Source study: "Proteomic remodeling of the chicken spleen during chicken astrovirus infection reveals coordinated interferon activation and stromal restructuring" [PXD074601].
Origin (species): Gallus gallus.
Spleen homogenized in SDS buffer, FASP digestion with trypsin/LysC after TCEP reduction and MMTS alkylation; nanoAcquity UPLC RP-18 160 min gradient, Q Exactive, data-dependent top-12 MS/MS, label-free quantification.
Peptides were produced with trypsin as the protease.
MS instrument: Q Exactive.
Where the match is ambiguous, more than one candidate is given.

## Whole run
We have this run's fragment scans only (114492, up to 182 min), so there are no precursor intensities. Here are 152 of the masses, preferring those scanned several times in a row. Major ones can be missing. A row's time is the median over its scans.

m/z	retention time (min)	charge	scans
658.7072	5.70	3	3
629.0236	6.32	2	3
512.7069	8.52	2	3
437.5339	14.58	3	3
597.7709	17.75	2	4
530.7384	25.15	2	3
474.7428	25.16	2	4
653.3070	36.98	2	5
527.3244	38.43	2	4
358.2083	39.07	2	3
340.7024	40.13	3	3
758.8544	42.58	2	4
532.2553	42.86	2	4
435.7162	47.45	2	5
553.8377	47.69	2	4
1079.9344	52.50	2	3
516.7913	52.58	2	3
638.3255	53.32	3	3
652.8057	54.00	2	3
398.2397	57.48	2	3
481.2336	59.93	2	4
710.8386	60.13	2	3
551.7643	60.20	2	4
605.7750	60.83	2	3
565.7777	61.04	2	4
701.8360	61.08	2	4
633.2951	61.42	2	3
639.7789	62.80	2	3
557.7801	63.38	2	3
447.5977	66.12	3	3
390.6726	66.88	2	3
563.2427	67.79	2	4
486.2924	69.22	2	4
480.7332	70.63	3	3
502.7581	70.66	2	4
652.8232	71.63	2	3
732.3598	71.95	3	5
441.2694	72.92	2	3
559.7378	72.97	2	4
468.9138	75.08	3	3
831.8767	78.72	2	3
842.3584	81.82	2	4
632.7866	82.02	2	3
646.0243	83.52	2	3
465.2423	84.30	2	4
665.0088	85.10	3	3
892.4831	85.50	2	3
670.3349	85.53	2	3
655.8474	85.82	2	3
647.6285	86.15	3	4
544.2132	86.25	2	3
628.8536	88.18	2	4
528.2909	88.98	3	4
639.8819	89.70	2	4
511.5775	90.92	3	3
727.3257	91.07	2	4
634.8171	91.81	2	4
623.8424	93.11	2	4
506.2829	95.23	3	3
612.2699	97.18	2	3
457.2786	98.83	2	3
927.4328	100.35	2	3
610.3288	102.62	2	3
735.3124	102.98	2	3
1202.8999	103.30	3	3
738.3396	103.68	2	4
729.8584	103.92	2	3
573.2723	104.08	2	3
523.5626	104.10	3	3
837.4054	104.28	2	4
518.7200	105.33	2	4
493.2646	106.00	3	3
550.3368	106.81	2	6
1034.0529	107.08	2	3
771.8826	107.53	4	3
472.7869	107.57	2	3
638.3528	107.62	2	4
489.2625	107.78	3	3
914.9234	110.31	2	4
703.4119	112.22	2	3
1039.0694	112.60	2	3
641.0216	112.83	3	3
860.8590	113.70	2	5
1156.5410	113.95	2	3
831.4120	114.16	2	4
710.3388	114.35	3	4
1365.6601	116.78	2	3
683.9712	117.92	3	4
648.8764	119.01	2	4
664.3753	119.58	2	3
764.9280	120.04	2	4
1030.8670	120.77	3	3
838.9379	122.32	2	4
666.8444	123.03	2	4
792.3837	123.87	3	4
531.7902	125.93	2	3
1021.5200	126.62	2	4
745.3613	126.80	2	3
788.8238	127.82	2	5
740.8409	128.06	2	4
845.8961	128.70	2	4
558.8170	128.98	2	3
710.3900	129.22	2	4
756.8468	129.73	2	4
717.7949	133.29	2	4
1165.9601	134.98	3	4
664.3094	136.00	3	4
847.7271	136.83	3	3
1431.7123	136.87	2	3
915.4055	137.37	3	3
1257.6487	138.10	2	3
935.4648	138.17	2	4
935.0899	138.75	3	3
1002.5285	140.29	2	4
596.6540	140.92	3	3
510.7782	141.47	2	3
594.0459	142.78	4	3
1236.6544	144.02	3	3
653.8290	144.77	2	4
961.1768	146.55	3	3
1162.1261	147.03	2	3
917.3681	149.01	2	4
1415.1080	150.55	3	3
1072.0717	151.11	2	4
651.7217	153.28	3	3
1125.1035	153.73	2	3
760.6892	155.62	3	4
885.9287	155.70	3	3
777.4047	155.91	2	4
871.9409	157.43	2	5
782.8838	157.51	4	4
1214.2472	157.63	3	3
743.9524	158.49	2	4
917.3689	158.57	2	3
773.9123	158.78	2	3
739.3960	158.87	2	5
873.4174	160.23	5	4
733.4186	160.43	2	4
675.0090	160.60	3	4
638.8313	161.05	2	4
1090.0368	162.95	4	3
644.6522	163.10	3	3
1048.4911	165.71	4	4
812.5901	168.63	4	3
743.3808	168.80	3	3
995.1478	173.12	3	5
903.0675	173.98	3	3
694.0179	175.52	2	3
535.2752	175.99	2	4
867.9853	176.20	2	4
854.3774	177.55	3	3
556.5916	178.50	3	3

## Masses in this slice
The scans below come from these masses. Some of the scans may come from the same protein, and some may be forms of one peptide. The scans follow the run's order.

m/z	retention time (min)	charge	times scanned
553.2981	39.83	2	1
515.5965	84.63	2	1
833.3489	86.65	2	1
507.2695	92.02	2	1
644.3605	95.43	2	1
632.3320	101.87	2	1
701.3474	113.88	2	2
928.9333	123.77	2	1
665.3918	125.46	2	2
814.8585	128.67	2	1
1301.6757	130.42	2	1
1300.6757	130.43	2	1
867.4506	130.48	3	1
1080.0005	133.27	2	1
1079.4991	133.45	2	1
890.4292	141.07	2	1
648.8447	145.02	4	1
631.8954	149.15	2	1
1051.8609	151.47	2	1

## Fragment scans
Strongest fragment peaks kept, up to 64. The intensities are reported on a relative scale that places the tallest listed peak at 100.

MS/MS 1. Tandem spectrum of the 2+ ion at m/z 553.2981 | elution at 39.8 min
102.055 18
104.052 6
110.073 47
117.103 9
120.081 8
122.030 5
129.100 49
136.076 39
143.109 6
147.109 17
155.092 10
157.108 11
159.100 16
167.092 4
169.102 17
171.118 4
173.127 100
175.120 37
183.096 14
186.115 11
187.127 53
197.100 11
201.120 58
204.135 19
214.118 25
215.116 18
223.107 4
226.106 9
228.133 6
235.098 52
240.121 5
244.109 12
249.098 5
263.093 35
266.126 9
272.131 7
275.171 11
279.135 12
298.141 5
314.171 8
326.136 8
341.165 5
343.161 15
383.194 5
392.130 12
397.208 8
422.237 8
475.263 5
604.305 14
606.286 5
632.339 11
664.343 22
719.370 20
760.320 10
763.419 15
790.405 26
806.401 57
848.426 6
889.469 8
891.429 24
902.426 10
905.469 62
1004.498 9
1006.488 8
Assigned peaks: y(1)-H2O+ = 157.108; a(2)+ = 173.127; y(1)+ = 175.120; y(6)+ = 632.339; y(7)+ = 719.370; y(8)+ = 806.401; y(9)+ = 905.469
Rank 1: TVVSSGTLADR
Est. probability: 99%
Protein: CCAAT/enhancer-binding protein zeta (RCJMB04_24e3, Q5ZIQ7)
Further peaks fit a co-eluting peptide: VNEVNQFAGK [z=2] - y(2)+ = 204.135; b(2)+ = 214.118; y(3)+ = 275.171; b(3)+ = 343.161; y(4)+ = 422.237; y(6)+ = 664.343

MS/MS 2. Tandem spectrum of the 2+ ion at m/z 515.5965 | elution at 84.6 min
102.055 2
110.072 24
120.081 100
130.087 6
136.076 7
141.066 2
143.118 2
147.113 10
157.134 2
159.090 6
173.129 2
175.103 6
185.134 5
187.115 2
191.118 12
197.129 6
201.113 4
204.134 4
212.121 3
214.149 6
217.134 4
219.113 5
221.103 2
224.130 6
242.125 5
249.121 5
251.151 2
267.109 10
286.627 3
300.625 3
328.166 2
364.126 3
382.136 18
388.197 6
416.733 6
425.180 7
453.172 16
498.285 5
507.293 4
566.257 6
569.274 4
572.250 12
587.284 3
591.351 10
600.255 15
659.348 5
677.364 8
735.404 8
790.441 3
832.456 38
Assigned peaks: -
Rank 1: unidentified

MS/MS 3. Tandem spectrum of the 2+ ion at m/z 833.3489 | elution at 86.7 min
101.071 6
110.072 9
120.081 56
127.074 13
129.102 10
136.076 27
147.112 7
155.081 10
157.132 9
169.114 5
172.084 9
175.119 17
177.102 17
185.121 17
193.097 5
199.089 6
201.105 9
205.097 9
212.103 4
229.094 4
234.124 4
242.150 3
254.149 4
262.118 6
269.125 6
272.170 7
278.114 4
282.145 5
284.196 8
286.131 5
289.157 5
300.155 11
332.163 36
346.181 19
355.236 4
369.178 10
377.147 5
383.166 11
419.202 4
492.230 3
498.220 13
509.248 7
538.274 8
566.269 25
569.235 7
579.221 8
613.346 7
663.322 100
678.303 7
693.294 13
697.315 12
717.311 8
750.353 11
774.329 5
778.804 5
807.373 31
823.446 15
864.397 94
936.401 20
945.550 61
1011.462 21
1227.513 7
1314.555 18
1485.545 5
Assigned peaks: -
Rank 1: unassigned

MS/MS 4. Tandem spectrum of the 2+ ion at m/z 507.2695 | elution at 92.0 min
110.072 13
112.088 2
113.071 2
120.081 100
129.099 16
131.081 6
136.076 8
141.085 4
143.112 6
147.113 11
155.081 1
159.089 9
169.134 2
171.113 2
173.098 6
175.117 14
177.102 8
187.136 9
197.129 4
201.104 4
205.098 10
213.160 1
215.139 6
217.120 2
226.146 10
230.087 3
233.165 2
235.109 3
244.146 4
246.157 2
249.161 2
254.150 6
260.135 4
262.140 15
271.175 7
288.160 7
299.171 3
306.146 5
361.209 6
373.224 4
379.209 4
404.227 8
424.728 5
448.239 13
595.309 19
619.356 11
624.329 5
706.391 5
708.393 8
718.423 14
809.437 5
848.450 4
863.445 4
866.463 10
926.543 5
Assigned peaks: imm F = 120.081; y(1)+ = 147.113; a(2)+ = 177.102; TL-H2O internal = 197.129; b(2)+ = 205.098; TL internal = 215.139; FS internal = 235.109; y(2)+ = 262.140; b(3)+ = 306.146; y(3)+ = 361.209; y(8)-H2O++ = 424.728; y(4)+ = 448.239; y(5)+ = 595.309; y(6)+ = 708.393; y(7)+ = 809.437; y(8)-H2O+ = 848.450; y(8)+ = 866.463
Rank 1: FGTLFSVDK
Est. probability: 99%
Protein: Transforming growth factor-beta-induced protein ig-h3 (TGFBI, A0A8V0YG54)

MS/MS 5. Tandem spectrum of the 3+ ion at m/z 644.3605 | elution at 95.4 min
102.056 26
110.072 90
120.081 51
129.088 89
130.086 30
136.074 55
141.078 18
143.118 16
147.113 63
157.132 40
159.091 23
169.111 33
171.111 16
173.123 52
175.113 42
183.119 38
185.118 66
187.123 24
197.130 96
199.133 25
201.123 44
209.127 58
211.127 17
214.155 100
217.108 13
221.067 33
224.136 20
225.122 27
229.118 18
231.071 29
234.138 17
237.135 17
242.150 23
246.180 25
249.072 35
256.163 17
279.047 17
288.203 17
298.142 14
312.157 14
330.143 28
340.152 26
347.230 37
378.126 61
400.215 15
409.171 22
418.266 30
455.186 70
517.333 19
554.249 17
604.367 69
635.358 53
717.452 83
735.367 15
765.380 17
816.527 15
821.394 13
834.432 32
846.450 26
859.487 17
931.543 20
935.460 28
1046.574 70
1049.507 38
Assigned peaks: -
Rank 1: unassigned

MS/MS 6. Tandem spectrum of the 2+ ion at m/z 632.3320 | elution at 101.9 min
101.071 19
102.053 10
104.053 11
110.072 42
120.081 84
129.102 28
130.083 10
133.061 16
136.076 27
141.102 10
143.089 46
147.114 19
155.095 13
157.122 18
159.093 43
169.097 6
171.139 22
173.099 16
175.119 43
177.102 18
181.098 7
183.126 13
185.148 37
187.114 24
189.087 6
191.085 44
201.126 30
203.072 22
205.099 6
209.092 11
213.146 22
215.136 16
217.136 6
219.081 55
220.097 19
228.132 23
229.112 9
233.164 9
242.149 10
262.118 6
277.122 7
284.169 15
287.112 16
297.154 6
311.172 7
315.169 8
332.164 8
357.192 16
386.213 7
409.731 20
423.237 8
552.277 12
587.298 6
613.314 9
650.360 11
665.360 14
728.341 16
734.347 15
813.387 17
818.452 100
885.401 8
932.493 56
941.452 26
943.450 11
Assigned peaks: imm M = 104.053; imm F = 120.081; y(1)+ = 175.119; a(2)+ = 191.085; b(2)+ = 219.081; b(3)+ = 332.164; y(7)++ = 409.731; y(3)+ = 423.237; y(5)+ = 650.360; b(7)+ = 728.341; y(7)+ = 818.452; y(8)+ = 932.493
Rank 1: SMINPANITFR
Est. probability: 99%
Protein: Acyl-protein thioesterase 1 (LYPLA1, A0A1D5P263)

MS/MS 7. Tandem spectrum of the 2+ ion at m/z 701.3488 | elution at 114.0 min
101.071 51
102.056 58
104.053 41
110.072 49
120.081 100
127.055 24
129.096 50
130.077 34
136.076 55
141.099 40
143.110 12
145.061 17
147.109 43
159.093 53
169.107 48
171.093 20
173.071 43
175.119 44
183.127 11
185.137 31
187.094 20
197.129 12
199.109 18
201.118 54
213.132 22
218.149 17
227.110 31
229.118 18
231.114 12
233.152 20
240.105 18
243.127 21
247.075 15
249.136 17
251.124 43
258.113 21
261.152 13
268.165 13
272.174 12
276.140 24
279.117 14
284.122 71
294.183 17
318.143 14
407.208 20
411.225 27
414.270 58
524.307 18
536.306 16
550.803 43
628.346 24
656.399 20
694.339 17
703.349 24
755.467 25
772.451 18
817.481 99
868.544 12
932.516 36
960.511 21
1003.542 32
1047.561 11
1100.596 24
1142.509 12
Assigned peaks: imm E = 102.056; imm F = 120.081; a(2)+ = 145.061; PAD internal = 284.122; y(2)+ = 294.183; PALE internal = 411.225; PALEI internal = 524.307; y(4)+ = 536.306; y(10)++ = 550.803; y(7)+ = 817.481; y(8)+ = 932.516; y(9)+ = 1003.542; y(10)+ = 1100.596
Rank 1: GDEPADPALEIFK
Est. probability: 99%
Protein: Transforming growth factor-beta-induced protein ig-h3 (TGFBI, A0A8V0YG54)

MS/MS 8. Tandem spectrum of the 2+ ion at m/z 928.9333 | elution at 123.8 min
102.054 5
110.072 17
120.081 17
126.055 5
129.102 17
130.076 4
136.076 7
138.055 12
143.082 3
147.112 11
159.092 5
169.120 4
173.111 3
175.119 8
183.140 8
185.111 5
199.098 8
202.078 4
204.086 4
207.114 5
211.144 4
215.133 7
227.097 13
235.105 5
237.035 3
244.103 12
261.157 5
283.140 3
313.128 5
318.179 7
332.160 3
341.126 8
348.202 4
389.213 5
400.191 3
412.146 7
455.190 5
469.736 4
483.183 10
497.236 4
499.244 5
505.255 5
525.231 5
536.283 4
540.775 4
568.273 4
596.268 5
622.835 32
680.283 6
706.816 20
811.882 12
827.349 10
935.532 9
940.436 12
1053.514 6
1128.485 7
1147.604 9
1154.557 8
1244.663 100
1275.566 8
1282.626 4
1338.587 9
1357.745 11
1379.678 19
Assigned peaks: imm E = 102.054; imm H = 110.072; imm F = 120.081; y(1)-H2O+ = 129.102; y(1)+ = 147.112; a(2)+ = 207.114; b(2)+ = 235.105; y(2)+ = 261.157; y(3)+ = 318.179; b(3)+ = 332.160; PLH internal = 348.202; y(4)+ = 389.213; y(5)+ = 536.283; y(12)++ = 706.816; y(14)++ = 811.882; y(10)+ = 1128.485; y(11)+ = 1275.566
Rank 1: SFPLHFDENSFFAGNK
Est. probability: 99%
Protein: ERO1-like protein alpha (ERO1A, A0A8V0YY13)

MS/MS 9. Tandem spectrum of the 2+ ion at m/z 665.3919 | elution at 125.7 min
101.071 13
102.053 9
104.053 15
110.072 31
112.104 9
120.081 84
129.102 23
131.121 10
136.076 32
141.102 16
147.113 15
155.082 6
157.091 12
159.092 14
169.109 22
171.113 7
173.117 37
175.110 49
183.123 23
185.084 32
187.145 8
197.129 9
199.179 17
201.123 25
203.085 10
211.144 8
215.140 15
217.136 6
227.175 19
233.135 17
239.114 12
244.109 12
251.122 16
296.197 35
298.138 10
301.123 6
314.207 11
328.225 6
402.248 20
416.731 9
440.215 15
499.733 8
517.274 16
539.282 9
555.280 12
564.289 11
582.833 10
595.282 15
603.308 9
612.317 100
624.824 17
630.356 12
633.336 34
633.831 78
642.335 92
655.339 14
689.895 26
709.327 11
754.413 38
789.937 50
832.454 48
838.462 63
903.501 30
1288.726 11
Assigned peaks: imm F = 120.081; y(1)-H2O+ = 129.102; y(1)+ = 147.113; b(2)+ = 201.123; b(3)-H2O+ = 296.197; b(3)+ = 314.207; y(7)++ = 416.731; y(7)+ = 832.454; y(8)+ = 903.501
Rank 1: VTLLAPVNEVFK
Est. probability: 90%
Protein: Transforming growth factor-beta-induced protein ig-h3 (TGFBI, A0A8V0YG54)

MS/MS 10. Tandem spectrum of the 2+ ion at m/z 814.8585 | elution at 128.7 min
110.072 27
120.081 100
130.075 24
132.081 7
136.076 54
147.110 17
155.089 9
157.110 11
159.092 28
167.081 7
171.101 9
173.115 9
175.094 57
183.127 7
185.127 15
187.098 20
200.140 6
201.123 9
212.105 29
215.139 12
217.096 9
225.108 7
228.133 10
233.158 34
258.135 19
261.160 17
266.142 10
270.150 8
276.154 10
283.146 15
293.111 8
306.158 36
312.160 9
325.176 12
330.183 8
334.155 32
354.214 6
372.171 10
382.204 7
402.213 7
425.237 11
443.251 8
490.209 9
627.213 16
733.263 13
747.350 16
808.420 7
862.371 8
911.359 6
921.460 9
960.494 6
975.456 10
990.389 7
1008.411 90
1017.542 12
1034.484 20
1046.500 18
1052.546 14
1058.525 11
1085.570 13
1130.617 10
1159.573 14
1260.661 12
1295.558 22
Assigned peaks: imm F = 120.081; imm W = 159.092; y(2)+ = 276.154; a(2)+ = 306.158; b(2)+ = 334.155; b(4)-H2O+ = 490.209; y(5)+ = 627.213; y(8)+ = 911.359; y(9)+ = 1008.411; y(12)+ = 1295.558
Rank 1: FWSSLPGNIC[Methylthio]SDEK
Est. probability: 90%
Protein: Glypican 4 (GPC4, A0A8V0Z0Z0)

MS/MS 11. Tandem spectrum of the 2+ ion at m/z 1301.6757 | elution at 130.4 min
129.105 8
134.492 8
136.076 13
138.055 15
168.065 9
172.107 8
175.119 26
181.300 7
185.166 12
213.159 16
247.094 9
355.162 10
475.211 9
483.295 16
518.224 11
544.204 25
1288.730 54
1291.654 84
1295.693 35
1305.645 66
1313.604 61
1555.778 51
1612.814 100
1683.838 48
Assigned peaks: y(1)+ = 175.119; a(2)+ = 185.166; b(2)+ = 213.159; parent-H2O++ = 1291.654; b(12)+ = 1295.693; y(11)+ = 1305.645; y(13)+ = 1555.778; y(14)+ = 1683.838
Rank 1: VISTTTNSIQHIVETEESLETLR isolated at M+2
Est. probability: 60%
Protein: Transforming growth factor-beta-induced protein ig-h3 (TGFBI, A0A8V0YG54), if the peptide is right

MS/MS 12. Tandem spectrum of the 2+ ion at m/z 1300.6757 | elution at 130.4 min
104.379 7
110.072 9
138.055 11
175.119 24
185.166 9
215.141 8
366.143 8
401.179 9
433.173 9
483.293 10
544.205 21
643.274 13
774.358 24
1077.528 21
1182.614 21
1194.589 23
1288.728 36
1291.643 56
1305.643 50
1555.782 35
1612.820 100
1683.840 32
Assigned peaks: imm H = 110.072; y(1)+ = 175.119; a(2)+ = 185.166; y(9)+ = 1077.528; y(21)++ = 1194.589; y(11)+ = 1305.643; y(13)+ = 1555.782; y(14)+ = 1683.840
Rank 1: VISTTTNSIQHIVETEESLETLR
Est. probability: 90%
Protein: Transforming growth factor-beta-induced protein ig-h3 (TGFBI, A0A8V0YG54)

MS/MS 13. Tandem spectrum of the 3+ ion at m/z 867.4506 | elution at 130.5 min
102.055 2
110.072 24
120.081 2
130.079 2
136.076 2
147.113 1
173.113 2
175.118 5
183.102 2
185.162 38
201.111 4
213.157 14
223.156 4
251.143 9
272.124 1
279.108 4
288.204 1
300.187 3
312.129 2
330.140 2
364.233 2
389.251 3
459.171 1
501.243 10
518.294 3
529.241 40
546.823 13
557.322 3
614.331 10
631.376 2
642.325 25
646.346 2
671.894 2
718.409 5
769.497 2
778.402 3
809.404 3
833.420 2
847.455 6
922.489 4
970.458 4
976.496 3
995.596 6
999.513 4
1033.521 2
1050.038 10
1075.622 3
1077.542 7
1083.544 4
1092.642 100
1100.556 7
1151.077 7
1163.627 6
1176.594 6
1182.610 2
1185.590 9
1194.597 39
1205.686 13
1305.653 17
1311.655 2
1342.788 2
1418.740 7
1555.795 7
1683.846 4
The same neutral mass as scan 12, at another charge and at about the same time. The peaks in common include scan 12's y(1)+, y(9)+, y(11)+, y(13)+, y(14)+ and y(21)++.
Assigned peaks: imm E = 102.055; imm H = 110.072; y(1)+ = 175.118; a(2)+ = 185.162; b(2)+ = 213.157; y(2)+ = 288.204; y(3)+ = 389.251; y(4)+ = 518.294; y(5)+ = 631.376; y(6)+ = 718.409; y(13)++ = 778.402; y(14)-H2O++ = 833.420; y(7)+ = 847.455; y(8)+ = 976.496; y(17)++ = 999.513; b(19)-NH3++ = 1033.521; y(18)++ = 1050.038; y(9)+ = 1077.542; y(19)++ = 1100.556; y(20)++ = 1151.077; b(11)+ = 1182.610; y(21)-H2O++ = 1185.590; y(21)++ = 1194.597; y(11)+ = 1305.653; y(12)+ = 1418.740; y(13)+ = 1555.795; y(14)+ = 1683.846
Rank 1: VISTTTNSIQHIVETEESLETLR
Est. probability: 98%
Protein: Transforming growth factor-beta-induced protein ig-h3 (TGFBI, A0A8V0YG54)
Further peaks fit a co-eluting peptide: DYLHLPPEIVPATLR [z=2] - b(4)+ = 529.241; b(5)+ = 642.325; y(7)+ = 769.497; y(10)+ = 1092.642; y(12)+ = 1342.788

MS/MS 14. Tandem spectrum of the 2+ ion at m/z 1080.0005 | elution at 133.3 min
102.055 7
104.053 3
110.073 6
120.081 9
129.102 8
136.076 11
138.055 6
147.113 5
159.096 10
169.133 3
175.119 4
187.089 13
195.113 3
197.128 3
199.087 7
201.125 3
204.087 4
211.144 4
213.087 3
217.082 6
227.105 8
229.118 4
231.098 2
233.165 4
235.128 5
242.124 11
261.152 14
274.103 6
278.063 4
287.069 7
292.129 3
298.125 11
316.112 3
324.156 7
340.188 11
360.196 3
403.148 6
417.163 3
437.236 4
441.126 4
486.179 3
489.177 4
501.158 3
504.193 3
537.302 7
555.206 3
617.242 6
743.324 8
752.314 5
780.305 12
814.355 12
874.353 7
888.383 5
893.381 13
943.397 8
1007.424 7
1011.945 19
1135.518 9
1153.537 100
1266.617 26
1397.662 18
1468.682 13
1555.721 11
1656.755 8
Assigned peaks: imm E = 102.055; imm M = 104.053; y(1)-H2O+ = 129.102; imm Y = 136.076; y(1)+ = 147.113; LP internal = 211.144; ET-H2O internal = 213.087; SE internal = 217.082; ET internal = 231.098; y(2)+ = 261.152; SEG internal = 274.103; C[Methylthio]Q internal = 278.063; QY internal = 292.129; EGE internal = 316.112; PLE internal = 340.188; EGET internal = 417.163; C[Methylthio]QY internal = 441.126; y(4)+ = 537.302; PLEC[Methylthio]Q internal = 617.242; b(8)-H2O+ = 743.324; PLEC[Methylthio]QY internal = 780.305; y(6)+ = 814.355; b(9)-H2O+ = 874.353; y(7)+ = 943.397; y(9)-H2O+ = 1135.518; y(9)+ = 1153.537; y(10)+ = 1266.617; y(11)+ = 1397.662; y(12)+ = 1468.682; y(13)+ = 1555.721; y(14)+ = 1656.755
Rank 1: VSEGETSAMLPLEC[Methylthio]QYLNK isolated at M+1
Est. probability: 99%
Protein: Negative elongation factor complex member A (NELFA, A0A8V0Z4C5)

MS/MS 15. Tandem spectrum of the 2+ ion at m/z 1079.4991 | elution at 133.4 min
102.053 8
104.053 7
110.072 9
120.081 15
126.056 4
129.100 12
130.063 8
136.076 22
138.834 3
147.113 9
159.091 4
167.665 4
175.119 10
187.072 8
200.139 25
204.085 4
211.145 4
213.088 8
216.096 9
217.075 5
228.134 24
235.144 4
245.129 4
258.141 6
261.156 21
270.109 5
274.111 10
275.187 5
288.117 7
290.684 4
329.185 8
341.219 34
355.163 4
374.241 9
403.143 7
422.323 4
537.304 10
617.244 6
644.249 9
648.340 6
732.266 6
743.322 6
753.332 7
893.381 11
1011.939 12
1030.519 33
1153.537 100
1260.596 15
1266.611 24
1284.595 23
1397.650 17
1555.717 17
Assigned peaks: imm M = 104.053; y(1)-H2O+ = 129.100; imm Y = 136.076; y(1)+ = 147.113; y(2)+ = 261.156; GET-H2O internal = 270.109; GET internal = 288.117; b(4)-H2O+ = 355.163; y(3)+ = 374.241; SEGE internal = 403.143; y(4)+ = 537.304; PLEC[Methylthio]Q internal = 617.244; y(5)-NH3+ = 648.340; b(8)-H2O+ = 743.322; y(9)+ = 1153.537; y(10)+ = 1266.611; y(11)+ = 1397.650; y(13)+ = 1555.717
Rank 1: VSEGETSAMLPLEC[Methylthio]QYLNK
Est. probability: 90%
Protein: Negative elongation factor complex member A (NELFA, A0A8V0Z4C5)

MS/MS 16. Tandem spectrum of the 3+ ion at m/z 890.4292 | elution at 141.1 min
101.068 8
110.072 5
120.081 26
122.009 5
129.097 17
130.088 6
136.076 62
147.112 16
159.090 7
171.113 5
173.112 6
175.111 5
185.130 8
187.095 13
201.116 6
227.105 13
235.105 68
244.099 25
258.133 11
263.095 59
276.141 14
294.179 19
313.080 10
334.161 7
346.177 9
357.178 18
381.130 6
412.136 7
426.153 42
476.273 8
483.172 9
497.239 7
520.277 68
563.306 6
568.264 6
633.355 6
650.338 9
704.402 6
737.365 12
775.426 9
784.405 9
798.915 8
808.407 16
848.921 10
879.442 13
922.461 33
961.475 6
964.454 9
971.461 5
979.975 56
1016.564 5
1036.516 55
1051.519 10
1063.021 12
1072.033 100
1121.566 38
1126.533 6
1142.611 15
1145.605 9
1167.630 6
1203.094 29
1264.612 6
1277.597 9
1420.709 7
Assigned peaks: -
Rank 1: none found

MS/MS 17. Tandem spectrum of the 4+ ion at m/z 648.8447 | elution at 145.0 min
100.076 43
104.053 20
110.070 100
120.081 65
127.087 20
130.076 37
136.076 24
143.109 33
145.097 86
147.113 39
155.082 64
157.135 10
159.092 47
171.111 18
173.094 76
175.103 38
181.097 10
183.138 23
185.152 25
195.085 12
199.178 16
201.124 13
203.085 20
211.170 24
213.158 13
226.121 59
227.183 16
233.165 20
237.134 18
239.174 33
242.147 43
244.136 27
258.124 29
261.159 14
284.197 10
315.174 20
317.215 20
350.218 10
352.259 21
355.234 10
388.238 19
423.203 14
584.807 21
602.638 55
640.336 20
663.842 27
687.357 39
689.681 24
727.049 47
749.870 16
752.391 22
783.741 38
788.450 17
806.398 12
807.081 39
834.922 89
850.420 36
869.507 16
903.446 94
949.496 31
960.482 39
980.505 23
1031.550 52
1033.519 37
Assigned peaks: imm H = 110.070; imm F = 120.081; a(2)+ = 145.097; y(1)+ = 147.113; b(2)-H2O+ = 155.082; imm W = 159.092; AV internal = 171.111; b(2)+ = 173.094; VI internal = 213.158; b(3)-H2O+ = 226.121; IF-CO internal = 233.165; IF internal = 261.159; AVI internal = 284.197; y(3)+ = 317.215; AAVI internal = 355.234; y(11)++ = 584.807; y(18)+++ = 602.638; y(19)+++ = 640.336; y(13)++ = 663.842; y(21)+++ = 727.049; y(15)++ = 749.870; y(23)+++ = 783.741; y(8)+ = 788.450; y(16)++ = 806.398; y(17)++ = 834.922; y(18)++ = 903.446; y(10)+ = 1031.550; y(20)++ = 1033.519
Rank 1: ATAAVIFLHGLGDTGHGWSEALAGIK
Est. probability: 99%
Protein: Acyl-protein thioesterase 1 (LYPLA1, A0A1D5P263)

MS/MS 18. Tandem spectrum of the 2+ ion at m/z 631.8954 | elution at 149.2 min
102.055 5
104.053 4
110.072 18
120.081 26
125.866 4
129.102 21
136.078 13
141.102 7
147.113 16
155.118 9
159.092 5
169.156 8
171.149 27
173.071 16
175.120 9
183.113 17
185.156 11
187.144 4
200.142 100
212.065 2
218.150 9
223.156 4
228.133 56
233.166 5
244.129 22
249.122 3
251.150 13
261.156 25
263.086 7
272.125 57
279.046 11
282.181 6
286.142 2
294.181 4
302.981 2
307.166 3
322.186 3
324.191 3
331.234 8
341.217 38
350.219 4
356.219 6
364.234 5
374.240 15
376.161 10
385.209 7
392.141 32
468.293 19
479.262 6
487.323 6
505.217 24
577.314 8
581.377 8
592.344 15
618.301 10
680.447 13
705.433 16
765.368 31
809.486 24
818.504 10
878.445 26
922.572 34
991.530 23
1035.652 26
Assigned peaks: imm E = 102.055; imm H = 110.072; y(1)-H2O+ = 129.102; y(1)+ = 147.113; a(2)+ = 200.142; y(2)+ = 218.150; b(2)+ = 228.133; HLA internal = 322.186; b(3)-NH3+ = 324.191; y(3)+ = 331.234; b(3)+ = 341.217; VLH internal = 350.219; LLE internal = 356.219; LHL internal = 364.234; y(4)+ = 468.293; EVLH internal = 479.262; y(5)+ = 581.377; y(6)+ = 680.447; y(7)+ = 809.486; y(8)+ = 922.572; y(9)+ = 1035.652
Rank 1: NLLLEVLHLAK
Est. probability: 99%
Protein: ERO1-like protein alpha (ERO1A, A0A8V0YY13)
Further peaks fit a co-eluting peptide: DGVILC[Methylthio]ELINK [z=2] - y(2)+ = 261.156; b(3)+ = 272.125; y(3)+ = 374.240; b(4)+ = 385.209; y(4)+ = 487.323; y(6)+ = 765.368; y(7)+ = 878.445; y(8)+ = 991.530

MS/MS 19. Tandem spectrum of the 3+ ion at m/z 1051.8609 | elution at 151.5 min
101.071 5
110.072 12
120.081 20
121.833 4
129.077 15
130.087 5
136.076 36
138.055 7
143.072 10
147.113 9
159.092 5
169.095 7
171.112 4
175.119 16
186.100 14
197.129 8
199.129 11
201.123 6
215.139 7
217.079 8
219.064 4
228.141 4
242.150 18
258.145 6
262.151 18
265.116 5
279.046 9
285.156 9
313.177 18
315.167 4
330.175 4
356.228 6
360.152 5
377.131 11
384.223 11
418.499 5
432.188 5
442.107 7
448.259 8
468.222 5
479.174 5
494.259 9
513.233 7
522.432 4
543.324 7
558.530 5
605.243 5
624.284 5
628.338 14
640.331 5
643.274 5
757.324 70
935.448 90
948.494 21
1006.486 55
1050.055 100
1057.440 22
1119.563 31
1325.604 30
Assigned peaks: imm Q = 101.071; imm F = 120.081; y(1)-NH3+ = 130.087; imm Y = 136.076; y(1)+ = 147.113; b(3)+ = 242.150; y(2)-H2O+ = 258.145; LNS internal = 315.167; a(5)+ = 356.228; b(5)+ = 384.223; y(8)++ = 468.222; y(4)+ = 494.259; y(8)+ = 935.448; y(9)+ = 1006.486; y(10)+ = 1119.563
Rank 1: AAVAASDLNSLLESEGQYTLLAPTNEAFEK isolated at M+1
Est. probability: 60%
Protein: Transforming growth factor-beta-induced protein ig-h3 (TGFBI, A0A8V0YG54), if the peptide is right

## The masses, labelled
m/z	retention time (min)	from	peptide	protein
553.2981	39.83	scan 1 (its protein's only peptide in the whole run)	TVVSSGTLADR	CCAAT/enhancer-binding protein zeta (Q5ZIQ7) (rests on one peptide)
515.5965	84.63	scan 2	unknown	-
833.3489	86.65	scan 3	unknown	-
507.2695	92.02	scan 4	FGTLFSVDK	TGFBI
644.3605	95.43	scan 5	unknown	-
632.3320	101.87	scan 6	SMINPANITFR	LYPLA1
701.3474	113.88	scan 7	GDEPADPALEIFK	TGFBI
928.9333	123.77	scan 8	SFPLHFDENSFFAGNK	ERO1A
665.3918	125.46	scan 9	VTLLAPVNEVFK	TGFBI
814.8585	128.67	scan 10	FWSSLPGNIC[Methylthio]SDEK	GPC4
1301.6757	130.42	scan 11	VISTTTNSIQHIVETEESLETLR isolated at M+2 (uncertain)	TGFBI, if the peptide is right
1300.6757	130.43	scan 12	VISTTTNSIQHIVETEESLETLR	TGFBI
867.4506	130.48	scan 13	VISTTTNSIQHIVETEESLETLR	TGFBI
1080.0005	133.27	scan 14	VSEGETSAMLPLEC[Methylthio]QYLNK isolated at M+1	NELFA
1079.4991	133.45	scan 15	VSEGETSAMLPLEC[Methylthio]QYLNK	NELFA
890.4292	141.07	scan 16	unknown	-
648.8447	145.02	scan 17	ATAAVIFLHGLGDTGHGWSEALAGIK	LYPLA1
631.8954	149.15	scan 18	NLLLEVLHLAK	ERO1A
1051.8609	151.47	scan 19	AAVAASDLNSLLESEGQYTLLAPTNEAFEK isolated at M+1 (uncertain)	TGFBI, if the peptide is right

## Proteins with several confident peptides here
- Scans 4, 7, 9, 12 and 13: 4 peptides of Transforming growth factor-beta-induced protein ig-h3 (TGFBI, A0A8V0YG54). These scans cover residues 247-269, 422-433, 500-508 and 655-667 of its 700 residues. Scans 11 and 19 may belong here too.
- Scans 6 and 17: 2 peptides of Acyl-protein thioesterase 1 (LYPLA1, A0A1D5P263). These scans cover residues 20-45 and 190-200 of its 229 residues.
- Scans 8 and 18: 2 peptides of ERO1-like protein alpha (ERO1A, A0A8V0YY13). These scans cover residues 369-395 of its 495 residues.